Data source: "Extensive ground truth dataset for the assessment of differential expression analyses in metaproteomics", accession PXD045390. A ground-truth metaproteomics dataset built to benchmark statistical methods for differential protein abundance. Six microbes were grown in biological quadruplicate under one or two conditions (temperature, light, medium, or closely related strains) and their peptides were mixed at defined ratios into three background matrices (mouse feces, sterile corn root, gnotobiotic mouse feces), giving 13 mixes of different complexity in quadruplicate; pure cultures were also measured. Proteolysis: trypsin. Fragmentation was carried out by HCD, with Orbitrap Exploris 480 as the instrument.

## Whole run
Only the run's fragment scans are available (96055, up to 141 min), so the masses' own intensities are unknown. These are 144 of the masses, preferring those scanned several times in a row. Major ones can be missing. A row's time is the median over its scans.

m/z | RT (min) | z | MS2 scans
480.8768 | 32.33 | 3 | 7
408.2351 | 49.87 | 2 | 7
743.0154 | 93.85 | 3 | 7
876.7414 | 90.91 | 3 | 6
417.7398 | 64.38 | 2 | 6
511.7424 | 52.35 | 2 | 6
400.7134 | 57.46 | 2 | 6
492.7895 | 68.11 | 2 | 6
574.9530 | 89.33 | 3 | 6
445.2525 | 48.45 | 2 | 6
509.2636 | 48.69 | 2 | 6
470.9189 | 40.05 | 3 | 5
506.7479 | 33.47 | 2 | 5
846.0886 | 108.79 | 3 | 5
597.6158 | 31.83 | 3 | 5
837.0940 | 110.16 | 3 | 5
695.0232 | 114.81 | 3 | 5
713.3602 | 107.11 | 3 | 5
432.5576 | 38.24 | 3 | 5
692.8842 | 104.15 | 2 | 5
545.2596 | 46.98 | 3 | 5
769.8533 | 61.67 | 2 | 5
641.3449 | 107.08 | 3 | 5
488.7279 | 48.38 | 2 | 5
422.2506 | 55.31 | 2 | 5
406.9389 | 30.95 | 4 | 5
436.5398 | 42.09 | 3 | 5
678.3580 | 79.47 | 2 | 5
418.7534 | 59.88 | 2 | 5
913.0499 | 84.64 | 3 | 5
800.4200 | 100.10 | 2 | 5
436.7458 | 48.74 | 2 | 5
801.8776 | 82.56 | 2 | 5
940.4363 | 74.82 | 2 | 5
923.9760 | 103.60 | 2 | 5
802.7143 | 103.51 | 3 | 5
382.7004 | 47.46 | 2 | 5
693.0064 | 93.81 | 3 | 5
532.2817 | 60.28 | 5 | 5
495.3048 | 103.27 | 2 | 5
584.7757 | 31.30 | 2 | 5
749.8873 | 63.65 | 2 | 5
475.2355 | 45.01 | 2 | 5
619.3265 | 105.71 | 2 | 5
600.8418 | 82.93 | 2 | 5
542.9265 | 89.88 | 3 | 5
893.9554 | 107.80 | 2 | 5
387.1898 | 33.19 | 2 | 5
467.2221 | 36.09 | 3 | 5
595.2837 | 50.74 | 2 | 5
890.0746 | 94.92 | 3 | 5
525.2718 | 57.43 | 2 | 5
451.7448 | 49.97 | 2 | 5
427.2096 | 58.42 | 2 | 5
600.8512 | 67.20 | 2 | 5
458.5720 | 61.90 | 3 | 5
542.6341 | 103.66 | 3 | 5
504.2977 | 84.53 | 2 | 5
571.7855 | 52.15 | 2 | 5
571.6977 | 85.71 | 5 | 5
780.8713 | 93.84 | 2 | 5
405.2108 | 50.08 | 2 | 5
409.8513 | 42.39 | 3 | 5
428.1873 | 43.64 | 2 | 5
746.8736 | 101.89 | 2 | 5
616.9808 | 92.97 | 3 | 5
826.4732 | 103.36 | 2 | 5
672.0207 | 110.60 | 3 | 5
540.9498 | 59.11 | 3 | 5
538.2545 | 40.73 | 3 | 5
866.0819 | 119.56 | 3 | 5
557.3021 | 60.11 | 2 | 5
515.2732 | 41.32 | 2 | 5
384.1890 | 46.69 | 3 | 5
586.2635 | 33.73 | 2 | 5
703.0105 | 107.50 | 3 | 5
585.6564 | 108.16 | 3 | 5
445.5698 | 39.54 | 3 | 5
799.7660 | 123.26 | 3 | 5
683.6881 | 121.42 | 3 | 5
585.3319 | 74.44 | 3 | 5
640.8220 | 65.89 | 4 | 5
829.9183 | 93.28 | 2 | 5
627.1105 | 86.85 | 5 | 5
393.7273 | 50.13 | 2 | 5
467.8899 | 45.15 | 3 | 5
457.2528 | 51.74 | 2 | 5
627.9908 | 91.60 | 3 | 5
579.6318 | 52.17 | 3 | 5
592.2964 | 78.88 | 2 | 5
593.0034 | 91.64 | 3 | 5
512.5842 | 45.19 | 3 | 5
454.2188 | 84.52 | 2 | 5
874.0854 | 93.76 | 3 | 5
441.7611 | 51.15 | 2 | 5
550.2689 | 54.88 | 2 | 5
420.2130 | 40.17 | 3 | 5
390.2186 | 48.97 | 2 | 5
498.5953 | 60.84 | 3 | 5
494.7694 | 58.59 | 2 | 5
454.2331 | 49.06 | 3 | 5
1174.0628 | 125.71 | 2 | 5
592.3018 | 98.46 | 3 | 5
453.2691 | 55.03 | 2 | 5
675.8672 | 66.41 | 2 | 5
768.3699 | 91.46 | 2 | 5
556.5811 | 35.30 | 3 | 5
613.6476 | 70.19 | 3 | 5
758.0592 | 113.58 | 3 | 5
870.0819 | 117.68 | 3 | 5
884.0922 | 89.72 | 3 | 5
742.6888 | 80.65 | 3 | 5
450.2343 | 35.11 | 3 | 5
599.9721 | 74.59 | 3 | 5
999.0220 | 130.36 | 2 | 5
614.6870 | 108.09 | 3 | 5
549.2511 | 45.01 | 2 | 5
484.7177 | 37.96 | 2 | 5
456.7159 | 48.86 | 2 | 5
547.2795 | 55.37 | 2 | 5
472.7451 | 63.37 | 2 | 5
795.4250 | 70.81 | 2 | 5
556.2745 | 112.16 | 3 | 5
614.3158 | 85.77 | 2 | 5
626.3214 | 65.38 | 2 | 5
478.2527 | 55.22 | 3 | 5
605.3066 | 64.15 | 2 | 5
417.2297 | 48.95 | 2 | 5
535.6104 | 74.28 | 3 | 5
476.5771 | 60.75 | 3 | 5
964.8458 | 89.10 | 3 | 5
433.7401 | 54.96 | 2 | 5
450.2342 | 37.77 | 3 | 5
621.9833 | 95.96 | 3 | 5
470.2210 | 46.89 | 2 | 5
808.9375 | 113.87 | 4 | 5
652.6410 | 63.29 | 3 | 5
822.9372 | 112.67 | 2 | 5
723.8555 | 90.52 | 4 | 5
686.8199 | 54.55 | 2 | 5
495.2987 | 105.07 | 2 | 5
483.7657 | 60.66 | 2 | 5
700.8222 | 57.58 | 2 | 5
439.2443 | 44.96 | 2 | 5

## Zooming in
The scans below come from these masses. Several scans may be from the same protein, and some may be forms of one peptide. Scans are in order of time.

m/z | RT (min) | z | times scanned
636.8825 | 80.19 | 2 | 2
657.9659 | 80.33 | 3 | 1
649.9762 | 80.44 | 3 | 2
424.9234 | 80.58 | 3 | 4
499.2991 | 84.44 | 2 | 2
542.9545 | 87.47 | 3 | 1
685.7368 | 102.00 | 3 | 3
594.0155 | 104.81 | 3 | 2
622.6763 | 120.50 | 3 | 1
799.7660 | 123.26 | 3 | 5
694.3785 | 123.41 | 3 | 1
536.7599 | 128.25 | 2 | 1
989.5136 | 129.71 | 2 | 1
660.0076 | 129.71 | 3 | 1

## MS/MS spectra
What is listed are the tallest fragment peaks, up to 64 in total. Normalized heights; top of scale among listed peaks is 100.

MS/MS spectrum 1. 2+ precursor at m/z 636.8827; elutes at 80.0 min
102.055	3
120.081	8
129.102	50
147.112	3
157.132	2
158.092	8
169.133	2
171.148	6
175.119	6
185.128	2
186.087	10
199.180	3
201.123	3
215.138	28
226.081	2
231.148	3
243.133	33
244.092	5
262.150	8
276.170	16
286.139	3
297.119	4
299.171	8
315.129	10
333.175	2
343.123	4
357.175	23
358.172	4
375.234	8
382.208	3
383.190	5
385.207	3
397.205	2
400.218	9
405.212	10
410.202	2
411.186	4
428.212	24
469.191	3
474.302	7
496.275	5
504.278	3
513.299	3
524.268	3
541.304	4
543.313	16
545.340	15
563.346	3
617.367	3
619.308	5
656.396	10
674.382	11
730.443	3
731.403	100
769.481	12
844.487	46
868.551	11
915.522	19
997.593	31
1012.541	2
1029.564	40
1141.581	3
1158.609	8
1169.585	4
Interpreted peaks: {"129.10": "y1-18", "997.59": "y9", "543.31": "y5", "276.17": "b2", "769.48": "y7", "868.55": "y8", "656.40": "y6", "405.21": "b3", "120.08": "imm. F", "102.06": "imm. E", "504.28": "b4", "147.11": "y1", "563.35": "y10(2+)", "730.44": "b6", "617.37": "b5", "333.18": "y3"}
Sequence: FKEVILPLADK - 99%
From: Electron transfer flavoprotein subunit alpha (etfA1, Q1MB76, Rhizobium johnstonii)
Probable second peptide in the scan: IENALGEAVLSR/2 at m/z 636.35, with y1 175.12, b2 243.13, y2 262.15, b3 357.18, y3 375.23, b4 428.21, y4 474.30, y5 545.34, y6 674.38, y7 731.40, y8 844.49, y9 915.52, y10 1029.56, y11 1158.61

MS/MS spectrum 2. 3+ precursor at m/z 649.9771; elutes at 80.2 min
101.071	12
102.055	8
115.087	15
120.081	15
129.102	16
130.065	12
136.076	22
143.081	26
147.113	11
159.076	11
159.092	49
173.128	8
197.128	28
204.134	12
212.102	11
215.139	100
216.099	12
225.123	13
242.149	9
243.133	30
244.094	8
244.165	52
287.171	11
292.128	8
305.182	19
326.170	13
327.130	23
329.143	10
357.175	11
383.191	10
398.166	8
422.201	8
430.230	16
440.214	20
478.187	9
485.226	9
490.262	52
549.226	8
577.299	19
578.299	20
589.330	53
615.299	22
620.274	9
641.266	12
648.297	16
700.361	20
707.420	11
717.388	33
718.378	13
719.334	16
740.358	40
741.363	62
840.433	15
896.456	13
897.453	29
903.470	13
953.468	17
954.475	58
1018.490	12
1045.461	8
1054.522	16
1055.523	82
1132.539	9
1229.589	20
Interpreted peaks: {"589.33": "y6", "490.26": "y5", "159.09": "imm. W", "717.39": "y7", "143.08": "b2", "327.13": "internal PND", "136.08": "imm. Y", "615.30": "y11(2+)", "700.36": "y7-17", "1229.59": "y11", "305.18": "y3", "719.33": "b8", "129.10": "y1-18", "648.30": "b7", "115.09": "a2", "903.47": "y8", "101.07": "imm. Q", "204.13": "y2", "1018.49": "y9", "641.27": "internal PNDWQ", "287.17": "y3-18", "147.11": "y1", "357.18": "b4", "242.15": "b3", "1132.54": "y10", "292.13": "internal AGY", "398.17": "internal APND", "1045.46": "b11", "244.09": "internal DAG"}
Sequence: AAVDAGYAPNDWQVGQTGK - 99%
From: Electron transfer flavoprotein subunit alpha (etfA1, Q1MB76, Rhizobium johnstonii)
Probable second peptide in the scan: ELTGGVYFGEPK/2 at m/z 648.83, with b2 243.13, y2 244.17, y4 430.23, y5 577.30, y6 740.36, y8 896.46, y9 953.47, y10 1054.52

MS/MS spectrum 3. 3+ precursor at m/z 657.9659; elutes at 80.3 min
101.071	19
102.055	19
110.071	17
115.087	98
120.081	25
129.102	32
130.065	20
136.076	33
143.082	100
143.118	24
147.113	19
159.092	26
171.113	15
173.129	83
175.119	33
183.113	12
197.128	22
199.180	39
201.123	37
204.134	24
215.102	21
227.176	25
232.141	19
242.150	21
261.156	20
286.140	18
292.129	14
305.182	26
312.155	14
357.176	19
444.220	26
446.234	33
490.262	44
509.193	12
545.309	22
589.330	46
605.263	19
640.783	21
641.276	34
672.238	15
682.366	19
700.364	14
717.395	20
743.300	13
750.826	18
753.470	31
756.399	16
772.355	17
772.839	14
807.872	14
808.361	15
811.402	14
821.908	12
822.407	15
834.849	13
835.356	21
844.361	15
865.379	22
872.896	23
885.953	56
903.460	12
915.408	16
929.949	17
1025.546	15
Interpreted peaks: none
Sequence: unidentified

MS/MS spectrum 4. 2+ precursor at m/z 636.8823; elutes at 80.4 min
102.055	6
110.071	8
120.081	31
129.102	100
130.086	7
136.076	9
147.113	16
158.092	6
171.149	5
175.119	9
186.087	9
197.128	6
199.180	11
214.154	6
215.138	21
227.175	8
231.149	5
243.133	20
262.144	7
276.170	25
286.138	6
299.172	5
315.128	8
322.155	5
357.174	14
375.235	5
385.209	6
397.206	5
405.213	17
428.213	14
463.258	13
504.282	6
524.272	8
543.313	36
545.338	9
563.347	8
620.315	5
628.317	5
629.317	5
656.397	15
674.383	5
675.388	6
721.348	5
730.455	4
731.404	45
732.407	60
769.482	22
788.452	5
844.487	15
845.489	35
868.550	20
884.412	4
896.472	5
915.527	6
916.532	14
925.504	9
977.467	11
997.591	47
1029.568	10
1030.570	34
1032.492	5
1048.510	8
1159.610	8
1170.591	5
The same precursor as scan 1 and at about the same time. The peaks in common include that scan's b6, y1, y5, y6, y7, y8, y9 and y10(2+).
Interpreted peaks: {"129.10": "y1-18", "997.59": "y9", "543.31": "y5", "120.08": "imm. F", "276.17": "b2", "769.48": "y7", "868.55": "y8", "405.21": "b3", "147.11": "y1", "656.40": "y6", "563.35": "y10(2+)", "130.09": "y1-17", "102.06": "imm. E", "504.28": "b4", "397.21": "internal PLAD", "730.46": "b6"}
Sequence: FKEVILPLADK - 99%
From: Electron transfer flavoprotein subunit alpha (etfA1, Q1MB76, Rhizobium johnstonii)
Probable second peptide in the scan: IENALGEAVLSR/2 at m/z 636.35, with y1 175.12, b2 243.13, b3 357.17, y3 375.24, b4 428.21, y5 545.34, y6 674.38, y7 731.40, y8 844.49, y9 915.53, y10 1029.57

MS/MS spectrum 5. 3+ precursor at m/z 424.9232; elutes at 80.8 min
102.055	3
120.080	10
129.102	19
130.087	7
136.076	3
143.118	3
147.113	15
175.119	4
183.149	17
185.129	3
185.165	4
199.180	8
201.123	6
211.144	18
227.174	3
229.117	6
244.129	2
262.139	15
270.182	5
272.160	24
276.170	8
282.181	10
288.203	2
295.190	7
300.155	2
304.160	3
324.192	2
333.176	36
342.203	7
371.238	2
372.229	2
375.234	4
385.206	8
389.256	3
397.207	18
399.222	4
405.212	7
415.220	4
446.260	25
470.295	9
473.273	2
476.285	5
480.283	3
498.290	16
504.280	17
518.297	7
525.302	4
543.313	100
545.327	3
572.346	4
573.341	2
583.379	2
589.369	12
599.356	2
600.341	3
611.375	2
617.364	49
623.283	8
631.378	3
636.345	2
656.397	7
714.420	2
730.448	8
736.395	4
The same neutral mass as scan 4, in a different charge state and at about the same time. Shared peaks include that scan's b2, b3, b4, b6, y1, y5 and y6.
Interpreted peaks: {"543.31": "y5", "617.36": "b5", "333.18": "y3", "446.26": "y4", "272.16": "y5(2+)", "129.10": "y1-18", "211.14": "internal LP", "397.21": "internal PLAD", "504.28": "b4", "183.15": "internal LP-28", "262.14": "y2", "147.11": "y1", "589.37": "a5", "120.08": "imm. F", "282.18": "internal PLA", "470.30": "internal KEVI", "276.17": "b2", "199.18": "internal IL-28", "730.45": "b6", "656.40": "y6", "130.09": "y1-17", "342.20": "internal EVI", "405.21": "b3", "229.12": "internal EV", "201.12": "internal EV-28", "476.29": "a4", "525.30": "y5-18", "600.34": "b5-17", "185.13": "internal LA", "102.06": "imm. E", "227.17": "internal IL", "324.19": "internal EVI-18", "599.36": "b5-18", "244.13": "y2-18", "300.16": "internal LAD"}
Sequence: FKEVILPLADK - 99%
From: Electron transfer flavoprotein subunit alpha (etfA1, Q1MB76, Rhizobium johnstonii)

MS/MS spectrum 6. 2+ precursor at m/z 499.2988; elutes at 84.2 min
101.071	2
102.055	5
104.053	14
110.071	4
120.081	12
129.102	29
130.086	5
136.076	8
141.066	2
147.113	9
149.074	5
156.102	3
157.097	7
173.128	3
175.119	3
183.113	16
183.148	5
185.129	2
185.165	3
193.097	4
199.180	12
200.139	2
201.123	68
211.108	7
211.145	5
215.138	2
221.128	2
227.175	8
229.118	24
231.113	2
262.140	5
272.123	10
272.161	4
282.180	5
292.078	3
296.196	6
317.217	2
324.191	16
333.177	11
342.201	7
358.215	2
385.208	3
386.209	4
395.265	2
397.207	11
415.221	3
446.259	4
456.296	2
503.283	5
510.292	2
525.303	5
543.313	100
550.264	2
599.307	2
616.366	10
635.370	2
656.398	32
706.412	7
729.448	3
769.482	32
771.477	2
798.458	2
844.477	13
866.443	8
Against scan 5, the neutral mass is about 275.16 Da lighter. Recurring here: that scan's y1, y2, y3, y4, y5, y5(2+) and y6. Shifted by that mass: scan 5's b4 to 229.12 (b2 here), b5 to 342.20 (b3 here).
Interpreted peaks: {"543.31": "y5", "201.12": "a2", "769.48": "y7", "656.40": "y6", "129.10": "y1-18", "229.12": "b2", "324.19": "b3-18", "199.18": "internal IL-28", "333.18": "y3", "397.21": "internal PLAD", "147.11": "y1", "227.18": "internal IL", "211.11": "b2-18", "342.20": "b3", "211.15": "internal LP", "262.14": "y2", "282.18": "internal PLA", "102.06": "a1", "130.09": "y1-17", "183.15": "internal LP-28", "525.30": "y5-18", "272.16": "y5(2+)", "446.26": "y4", "395.27": "internal LPLA", "185.13": "internal LA"}
Sequence: EVILPLADK - 99%
From: Electron transfer flavoprotein subunit alpha (etfA1, Q1MB76, Rhizobium johnstonii)

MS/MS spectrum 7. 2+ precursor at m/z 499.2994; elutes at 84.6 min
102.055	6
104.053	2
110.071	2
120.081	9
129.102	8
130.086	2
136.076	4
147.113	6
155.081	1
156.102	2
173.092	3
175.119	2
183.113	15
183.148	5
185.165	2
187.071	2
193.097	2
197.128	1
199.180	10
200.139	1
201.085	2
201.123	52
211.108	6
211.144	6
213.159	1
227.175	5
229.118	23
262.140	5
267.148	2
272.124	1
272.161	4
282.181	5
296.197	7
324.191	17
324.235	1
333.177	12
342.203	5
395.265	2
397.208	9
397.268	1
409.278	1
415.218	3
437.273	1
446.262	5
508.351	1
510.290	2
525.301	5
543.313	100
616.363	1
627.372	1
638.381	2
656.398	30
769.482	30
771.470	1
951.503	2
Same precursor as scan 6 and at about the same time. Recurring here: that scan's y1, y2, y3, y4, y5, y5(2+), y6 and y7.
Interpreted peaks: {"543.31": "y5", "201.12": "a2", "656.40": "y6", "769.48": "y7", "229.12": "b2", "324.19": "b3-18", "333.18": "y3", "199.18": "internal IL-28", "397.21": "internal PLAD", "129.10": "y1-18", "211.11": "b2-18", "102.06": "a1", "147.11": "y1", "211.14": "internal LP", "446.26": "y4", "282.18": "internal PLA", "342.20": "b3", "227.18": "internal IL", "262.14": "y2", "525.30": "y5-18", "183.15": "internal LP-28", "272.16": "y5(2+)", "130.09": "y1-17", "638.38": "y6-18", "185.17": "internal VI-28", "187.07": "internal AD", "395.27": "internal LPLA", "213.16": "internal VI", "437.27": "b4-18"}
Sequence: EVILPLADK - 99%
From: Electron transfer flavoprotein subunit alpha (etfA1, Q1MB76, Rhizobium johnstonii)

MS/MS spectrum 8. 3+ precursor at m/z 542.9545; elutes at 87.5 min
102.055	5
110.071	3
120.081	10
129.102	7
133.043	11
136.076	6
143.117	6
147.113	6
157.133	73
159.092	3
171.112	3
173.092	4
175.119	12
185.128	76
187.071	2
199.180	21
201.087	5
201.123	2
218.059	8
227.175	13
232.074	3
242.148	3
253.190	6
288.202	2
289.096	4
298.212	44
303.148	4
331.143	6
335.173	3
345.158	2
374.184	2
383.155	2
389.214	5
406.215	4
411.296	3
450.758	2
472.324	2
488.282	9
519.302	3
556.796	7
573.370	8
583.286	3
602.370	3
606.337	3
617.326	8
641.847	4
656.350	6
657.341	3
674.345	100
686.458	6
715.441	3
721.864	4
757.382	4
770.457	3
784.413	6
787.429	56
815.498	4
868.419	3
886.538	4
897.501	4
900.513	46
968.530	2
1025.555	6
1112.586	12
Interpreted peaks: {"185.13": "b2", "157.13": "a2", "1112.59": "y11", "133.04": "imm. C(cam)", "556.80": "y11(2+)", "129.10": "y1-18", "1025.56": "y10", "331.14": "internal C(+57.02)GI", "656.35": "y6", "784.41": "y7", "147.11": "y1", "289.10": "internal AC(+57.02)G", "721.86": "y14(2+)", "897.50": "y8", "757.38": "y15(2+)", "406.22": "y4", "641.85": "y13(2+)", "335.17": "y3", "519.30": "y5", "242.15": "internal GAI", "110.07": "imm. H", "345.16": "b3", "968.53": "y9"}
Sequence: IAC(+57.02)GISGAIQHLAGMK - 99%
From: Electron transfer flavoprotein subunit alpha (etfA1, Q1MB76, Rhizobium johnstonii)

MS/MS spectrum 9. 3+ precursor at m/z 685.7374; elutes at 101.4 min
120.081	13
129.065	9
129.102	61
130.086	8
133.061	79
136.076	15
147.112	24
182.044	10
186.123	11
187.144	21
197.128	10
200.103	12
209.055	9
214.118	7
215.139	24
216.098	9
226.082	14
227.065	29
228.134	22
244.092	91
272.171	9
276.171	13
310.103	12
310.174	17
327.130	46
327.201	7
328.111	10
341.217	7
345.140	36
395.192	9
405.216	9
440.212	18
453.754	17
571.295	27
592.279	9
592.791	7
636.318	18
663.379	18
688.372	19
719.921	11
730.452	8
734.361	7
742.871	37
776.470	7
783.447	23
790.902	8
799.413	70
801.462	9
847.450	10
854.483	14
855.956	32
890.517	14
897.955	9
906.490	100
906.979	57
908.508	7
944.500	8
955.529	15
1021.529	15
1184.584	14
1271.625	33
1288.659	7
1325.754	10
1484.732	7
Relative to scan 1, the neutral mass is about 782.44 Da heavier. The peaks in common include that scan's b2, b3 and b6. Shifted by that mass: that scan's y5 to 1325.75 (y14 here).
Interpreted peaks: {"783.45": "y9-18", "688.37": "y8", "663.38": "y14(2+)", "890.52": "y18(2+)", "276.17": "b2", "120.08": "imm. F", "719.92": "y15(2+)", "1325.75": "y14", "801.46": "y9", "405.22": "b3", "730.45": "b6", "776.47": "y16(2+)"}
Sequence: FKEVILPLADKLGAAVGASR - 90%
From: Electron transfer flavoprotein subunit alpha (etfA1, Q1MB76, Rhizobium johnstonii)

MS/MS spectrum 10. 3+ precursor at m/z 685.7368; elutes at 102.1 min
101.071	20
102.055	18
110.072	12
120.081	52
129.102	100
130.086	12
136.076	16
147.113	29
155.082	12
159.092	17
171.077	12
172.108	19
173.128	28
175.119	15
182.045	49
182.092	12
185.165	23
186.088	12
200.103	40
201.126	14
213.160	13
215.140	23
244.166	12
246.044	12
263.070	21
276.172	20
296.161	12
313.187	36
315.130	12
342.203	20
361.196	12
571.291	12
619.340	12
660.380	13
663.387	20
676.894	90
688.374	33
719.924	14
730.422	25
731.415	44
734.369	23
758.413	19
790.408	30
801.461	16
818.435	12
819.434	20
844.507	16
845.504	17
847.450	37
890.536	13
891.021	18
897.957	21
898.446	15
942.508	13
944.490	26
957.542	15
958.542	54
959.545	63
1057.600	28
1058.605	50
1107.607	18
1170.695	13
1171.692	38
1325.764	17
The same precursor as scan 9. The peaks in common include that scan's b2, y8, y9, y14, y14(2+), y15(2+) and y18(2+).
Interpreted peaks: {"120.08": "imm. F", "688.37": "y8", "663.39": "y14(2+)", "276.17": "b2", "102.06": "imm. E", "1325.76": "y14", "801.46": "y9", "175.12": "y1", "719.92": "y15(2+)", "890.54": "y18(2+)"}
Sequence: FKEVILPLADKLGAAVGASR - 90%
From: Electron transfer flavoprotein subunit alpha (etfA1, Q1MB76, Rhizobium johnstonii)
Probable second peptide in the scan: DM(+15.99)GGTPDLM(+15.99)FIIDTNKEK/3 at m/z 686.32, with y1 147.11, b2 263.07, y5 619.34, y6 734.37, y7 847.45, y9 1107.61

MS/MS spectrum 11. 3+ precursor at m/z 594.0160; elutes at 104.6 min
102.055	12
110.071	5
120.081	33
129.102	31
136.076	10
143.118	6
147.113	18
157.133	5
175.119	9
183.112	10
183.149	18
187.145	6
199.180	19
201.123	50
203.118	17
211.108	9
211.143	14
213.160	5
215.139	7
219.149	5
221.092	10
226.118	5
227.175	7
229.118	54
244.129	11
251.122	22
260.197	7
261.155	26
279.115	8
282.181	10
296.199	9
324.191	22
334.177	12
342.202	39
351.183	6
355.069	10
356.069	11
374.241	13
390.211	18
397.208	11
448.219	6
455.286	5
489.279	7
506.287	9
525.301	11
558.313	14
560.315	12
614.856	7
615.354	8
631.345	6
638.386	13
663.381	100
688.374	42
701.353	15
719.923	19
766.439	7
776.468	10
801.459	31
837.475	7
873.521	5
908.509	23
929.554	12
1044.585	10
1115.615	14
Against scan 10, the neutral mass is about 275.16 Da lighter. Shared peaks include scan 10's y1, y8, y9, y14(2+) and y15(2+).
Interpreted peaks: {"663.38": "y14(2+)", "229.12": "b2", "201.12": "a2", "688.37": "y8", "342.20": "b3", "801.46": "y9", "324.19": "b3-18", "719.92": "y15(2+)", "199.18": "internal IL-28", "183.15": "internal LP-28", "390.21": "y4", "1115.62": "y12", "211.14": "internal LP", "558.31": "y12(2+)", "638.39": "internal PLADKL", "560.32": "y6", "929.55": "y10", "102.06": "a1", "525.30": "internal PLADK", "244.13": "internal DK", "397.21": "internal PLAD", "1044.59": "y11", "282.18": "internal PLA", "776.47": "y16(2+)", "175.12": "y1", "211.11": "b2-18", "615.35": "y13(2+)+i", "489.28": "y5", "614.86": "y13(2+)", "227.18": "internal IL", "631.35": "y7", "455.29": "b4", "213.16": "internal VI"}
Sequence: EVILPLADKLGAAVGASR - 99%
From: Electron transfer flavoprotein subunit alpha (etfA1, Q1MB76, Rhizobium johnstonii)

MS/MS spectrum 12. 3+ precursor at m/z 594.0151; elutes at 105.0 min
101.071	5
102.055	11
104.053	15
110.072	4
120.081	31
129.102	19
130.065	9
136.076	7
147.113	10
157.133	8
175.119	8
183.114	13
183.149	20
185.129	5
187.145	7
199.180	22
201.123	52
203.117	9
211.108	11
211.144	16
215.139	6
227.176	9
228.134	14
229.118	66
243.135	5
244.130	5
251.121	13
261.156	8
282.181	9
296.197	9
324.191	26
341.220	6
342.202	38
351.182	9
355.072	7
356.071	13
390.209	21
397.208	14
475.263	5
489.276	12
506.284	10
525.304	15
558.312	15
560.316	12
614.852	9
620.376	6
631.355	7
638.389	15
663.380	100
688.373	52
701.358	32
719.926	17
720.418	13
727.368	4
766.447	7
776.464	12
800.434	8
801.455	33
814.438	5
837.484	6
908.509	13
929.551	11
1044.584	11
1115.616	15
The same precursor as scan 11 and at about the same time. Recurring here: that scan's y10, y11, y12, y12(2+), y13(2+), y14(2+), y15(2+) and y16(2+).
Interpreted peaks: {"663.38": "y14(2+)", "229.12": "b2", "201.12": "a2", "688.37": "y8", "342.20": "b3", "801.46": "y9", "324.19": "b3-18", "199.18": "internal IL-28", "390.21": "y4", "183.15": "internal LP-28", "719.93": "y15(2+)", "211.14": "internal LP", "525.30": "internal PLADK", "558.31": "y12(2+)", "1115.62": "y12", "638.39": "internal PLADKL", "228.13": "internal AVG", "397.21": "internal PLAD", "776.46": "y16(2+)", "489.28": "y5", "560.32": "y6", "211.11": "b2-18", "102.06": "a1", "1044.58": "y11", "929.55": "y10", "614.85": "y13(2+)", "282.18": "internal PLA", "227.18": "internal IL", "157.13": "internal LA-28", "175.12": "y1", "631.36": "y7", "244.13": "internal DK", "185.13": "internal LA"}
Sequence: EVILPLADKLGAAVGASR - 99%
From: Electron transfer flavoprotein subunit alpha (etfA1, Q1MB76, Rhizobium johnstonii)

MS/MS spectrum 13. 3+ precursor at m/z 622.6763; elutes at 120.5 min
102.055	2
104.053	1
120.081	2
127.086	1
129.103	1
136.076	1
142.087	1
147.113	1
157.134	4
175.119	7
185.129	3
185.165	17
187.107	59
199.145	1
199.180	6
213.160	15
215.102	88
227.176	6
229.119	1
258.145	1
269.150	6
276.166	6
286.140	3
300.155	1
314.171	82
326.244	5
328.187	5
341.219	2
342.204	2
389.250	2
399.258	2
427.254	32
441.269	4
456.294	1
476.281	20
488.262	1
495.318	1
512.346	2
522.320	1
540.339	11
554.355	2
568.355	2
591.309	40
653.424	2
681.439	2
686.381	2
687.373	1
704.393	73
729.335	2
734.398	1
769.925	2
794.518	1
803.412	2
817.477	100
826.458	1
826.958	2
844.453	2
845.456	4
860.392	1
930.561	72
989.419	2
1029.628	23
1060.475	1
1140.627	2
Interpreted peaks: {"215.10": "b2", "187.11": "a2", "276.17": "y5-17(2+)", "328.19": "b3", "286.14": "internal ADV", "341.22": "y3", "389.25": "y7-17(2+)", "568.36": "y5", "1140.63": "y10", "803.41": "b15-17(2+)", "769.93": "y14(2+)", "826.96": "y15(2+)+i", "681.44": "y6", "300.16": "internal LAD", "734.40": "y13(2+)", "826.46": "y15(2+)", "794.52": "y7", "129.10": "y1-18", "147.11": "y1"}
Sequence: DVLADVLDC(+57.02)ALIARPPK - 99%
From: HTH-type transcriptional regulator TtuA (pRL120638, Q1M3H6, Rhizobium johnstonii)
Probable second peptide in the scan: DVVILLDSITR/2 at m/z 622.37, with y1 175.12, b3 314.17, b4 427.25, y4 476.28, b5 540.34, y5 591.31, b6 653.42, y6 704.39, y7 817.48, y8 930.56, y9 1029.63

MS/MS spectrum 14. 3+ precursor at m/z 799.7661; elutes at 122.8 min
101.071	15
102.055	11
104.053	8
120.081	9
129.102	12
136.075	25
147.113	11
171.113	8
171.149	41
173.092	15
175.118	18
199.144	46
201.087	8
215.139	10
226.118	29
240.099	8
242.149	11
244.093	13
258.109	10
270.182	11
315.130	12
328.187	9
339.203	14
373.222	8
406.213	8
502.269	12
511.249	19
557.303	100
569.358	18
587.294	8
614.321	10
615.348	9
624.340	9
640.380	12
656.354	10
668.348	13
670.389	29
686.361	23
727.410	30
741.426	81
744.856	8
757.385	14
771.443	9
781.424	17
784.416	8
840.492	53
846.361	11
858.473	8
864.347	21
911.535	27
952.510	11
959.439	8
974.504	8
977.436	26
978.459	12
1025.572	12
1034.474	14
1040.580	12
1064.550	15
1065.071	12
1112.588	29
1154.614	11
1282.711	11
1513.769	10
Against scan 8, this peptide measures about 770.43 Da heavier. The peaks in common include that scan's y1, y4, y6, y7, y10, y11 and y15(2+).
Interpreted peaks: {"199.14": "b2", "171.15": "a2", "1112.59": "y11", "136.08": "imm. Y", "101.07": "imm. Q", "1064.55": "y20(2+)", "339.20": "internal PQL", "757.39": "y15(2+)", "129.10": "y1-18", "1025.57": "y10", "502.27": "y5-17", "270.18": "b3", "1154.61": "b11-18", "147.11": "y1", "242.15": "internal GAI", "1282.71": "y13", "1513.77": "y15", "656.35": "y6", "771.44": "b7", "615.35": "internal PQLYI", "104.05": "imm. M", "784.42": "y7", "406.21": "y4"}
Sequence: VVAPQLYIAC(+57.02)GISGAIQHLAGMK - 99%
From: Electron transfer flavoprotein subunit alpha (etfA1, Q1MB76, Rhizobium johnstonii)
Probable second peptide in the scan: EQFGC(+57.02)EIIGPINEAVAIPGLDR/3 at m/z 800.08, with y1 175.12, b2 258.11, y5 557.30, y6 670.39, y7 741.43, y8 840.49, y9 911.54, b8 977.44, y10 1040.58

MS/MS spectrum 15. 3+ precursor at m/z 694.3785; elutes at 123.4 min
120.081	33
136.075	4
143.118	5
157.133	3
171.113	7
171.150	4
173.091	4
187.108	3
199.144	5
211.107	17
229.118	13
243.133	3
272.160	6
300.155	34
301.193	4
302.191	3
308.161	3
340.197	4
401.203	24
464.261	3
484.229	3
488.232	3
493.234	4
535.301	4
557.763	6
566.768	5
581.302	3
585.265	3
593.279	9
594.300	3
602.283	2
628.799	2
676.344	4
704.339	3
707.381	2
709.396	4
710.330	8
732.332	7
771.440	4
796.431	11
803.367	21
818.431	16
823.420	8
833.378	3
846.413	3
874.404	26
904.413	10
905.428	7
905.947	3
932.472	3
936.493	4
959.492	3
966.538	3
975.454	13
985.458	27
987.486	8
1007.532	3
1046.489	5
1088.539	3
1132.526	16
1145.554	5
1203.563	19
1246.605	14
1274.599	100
Relative to scan 14, this peptide measures about 316.16 Da lighter. Recurring here: that scan's b2 and b7. Shifted by that mass: that scan's y6 to 340.20 (y3 here), y10 to 709.40 (y7 here), y11 to 796.43 (y8 here), y13 to 966.54 (y10 here).
Interpreted peaks: {"796.43": "y8", "199.14": "b2", "709.40": "y7", "171.15": "a2", "340.20": "y3", "771.44": "b7", "136.08": "imm. Y", "966.54": "y10"}
Sequence: VVAPQLYIAC(+57.02)GISGAIQHLA - 85%
From: Electron transfer flavoprotein subunit alpha (etfA1, Q1MB76, Rhizobium johnstonii)

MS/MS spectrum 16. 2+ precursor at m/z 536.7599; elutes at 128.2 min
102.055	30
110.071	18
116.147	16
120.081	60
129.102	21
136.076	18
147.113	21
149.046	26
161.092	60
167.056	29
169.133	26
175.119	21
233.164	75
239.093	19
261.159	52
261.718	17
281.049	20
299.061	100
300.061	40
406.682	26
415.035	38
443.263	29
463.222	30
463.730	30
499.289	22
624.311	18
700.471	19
Interpreted peaks: none
Sequence: not identified

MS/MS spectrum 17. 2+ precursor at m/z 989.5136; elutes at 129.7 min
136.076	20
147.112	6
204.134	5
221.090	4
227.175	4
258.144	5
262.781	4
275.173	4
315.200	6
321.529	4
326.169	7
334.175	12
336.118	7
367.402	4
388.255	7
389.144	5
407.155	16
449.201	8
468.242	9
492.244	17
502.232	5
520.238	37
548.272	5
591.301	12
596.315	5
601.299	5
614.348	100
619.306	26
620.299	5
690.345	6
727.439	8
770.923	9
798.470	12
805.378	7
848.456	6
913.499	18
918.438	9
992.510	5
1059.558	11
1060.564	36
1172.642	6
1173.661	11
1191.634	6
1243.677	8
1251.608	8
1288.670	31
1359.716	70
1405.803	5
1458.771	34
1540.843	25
Interpreted peaks: {"614.35": "y5", "1359.72": "y12", "520.24": "b5", "1060.56": "y9", "1458.77": "y13", "1288.67": "y11", "619.31": "b6", "136.08": "imm. Y", "913.50": "y8", "492.24": "a5", "407.16": "b4", "334.18": "internal YGL", "798.47": "y7", "1173.66": "y10", "468.24": "internal PELQ", "449.20": "internal DYGL", "727.44": "y6", "336.12": "internal DYG", "388.26": "y3", "805.38": "b8", "690.35": "b7", "147.11": "y1", "502.23": "b5-18", "389.14": "b4-18", "258.14": "y2-17", "601.30": "b6-18", "275.17": "y2", "221.09": "internal YG"}
Sequence: ADYGLVADLFDALPELQK - 99%
From: Electron transfer flavoprotein subunit alpha (etfA1, Q1MB76, Rhizobium johnstonii)

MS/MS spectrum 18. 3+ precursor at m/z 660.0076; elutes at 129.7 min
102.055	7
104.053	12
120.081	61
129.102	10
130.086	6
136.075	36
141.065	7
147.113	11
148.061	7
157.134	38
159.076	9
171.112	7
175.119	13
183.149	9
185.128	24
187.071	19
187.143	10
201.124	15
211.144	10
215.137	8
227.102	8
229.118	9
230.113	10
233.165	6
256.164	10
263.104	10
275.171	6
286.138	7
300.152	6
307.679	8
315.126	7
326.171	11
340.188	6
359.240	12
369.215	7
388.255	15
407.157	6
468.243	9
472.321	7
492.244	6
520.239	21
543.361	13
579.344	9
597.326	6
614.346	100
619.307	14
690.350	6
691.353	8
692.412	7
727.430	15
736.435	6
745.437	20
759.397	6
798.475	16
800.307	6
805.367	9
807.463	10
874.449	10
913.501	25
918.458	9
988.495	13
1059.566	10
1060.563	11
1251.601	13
The same neutral mass as scan 17, in a different charge state and at about the same time. Shared peaks include scan 17's y1, y2, y3, y5, y6, y7, y8 and y9.
Interpreted peaks: {"614.35": "y5", "120.08": "imm. F", "157.13": "internal AL-28", "136.08": "imm. Y", "913.50": "y8", "185.13": "internal AL", "520.24": "b5", "187.07": "b2", "798.48": "y7", "201.12": "internal DL-28", "727.43": "y6", "388.26": "y3", "619.31": "b6", "1251.60": "b12", "1060.56": "y9", "147.11": "y1", "211.14": "internal LP", "129.10": "y1-18", "263.10": "internal FD", "183.15": "internal LP-28", "805.37": "b8", "229.12": "internal DL", "918.46": "b9", "159.08": "a2", "468.24": "internal PELQ", "307.68": "y5(2+)", "227.10": "internal PE", "171.11": "internal GL", "286.14": "internal VAD", "102.06": "imm. E", "492.24": "a5", "597.33": "y5-17", "340.19": "internal LPE", "300.15": "internal ADL", "407.16": "b4", "690.35": "b7", "275.17": "y2", "130.09": "y1-17"}
Sequence: ADYGLVADLFDALPELQK - 99%
From: Electron transfer flavoprotein subunit alpha (etfA1, Q1MB76, Rhizobium johnstonii)

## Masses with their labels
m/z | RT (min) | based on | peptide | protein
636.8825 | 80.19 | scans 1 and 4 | FKEVILPLADK | etfA1
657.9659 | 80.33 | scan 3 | unassigned | -
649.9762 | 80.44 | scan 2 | AAVDAGYAPNDWQVGQTGK | etfA1
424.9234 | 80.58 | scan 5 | FKEVILPLADK | etfA1
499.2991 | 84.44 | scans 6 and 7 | EVILPLADK | etfA1
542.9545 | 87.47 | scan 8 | IAC(+57.02)GISGAIQHLAGMK | etfA1
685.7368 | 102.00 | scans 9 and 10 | FKEVILPLADKLGAAVGASR | etfA1
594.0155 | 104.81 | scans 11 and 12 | EVILPLADKLGAAVGASR | etfA1
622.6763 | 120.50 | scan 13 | DVLADVLDC(+57.02)ALIARPPK | HTH-type transcriptional regulator TtuA (Q1M3H6)
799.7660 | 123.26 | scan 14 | VVAPQLYIAC(+57.02)GISGAIQHLAGMK | etfA1
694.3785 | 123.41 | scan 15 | VVAPQLYIAC(+57.02)GISGAIQHLA | etfA1
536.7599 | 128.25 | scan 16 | unassigned | -
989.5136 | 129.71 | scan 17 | ADYGLVADLFDALPELQK | etfA1
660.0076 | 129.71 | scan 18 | ADYGLVADLFDALPELQK | etfA1

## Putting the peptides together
- Scans 1, 2, 4, 5, 6, 7, 8, 9, 10, 11, 12, 14, 15, 17 and 18: 9 peptides of Electron transfer flavoprotein subunit alpha (etfA1, Q1MB76, Rhizobium johnstonii). These scans cover residues 209-270 and 290-307 of its 309 residues.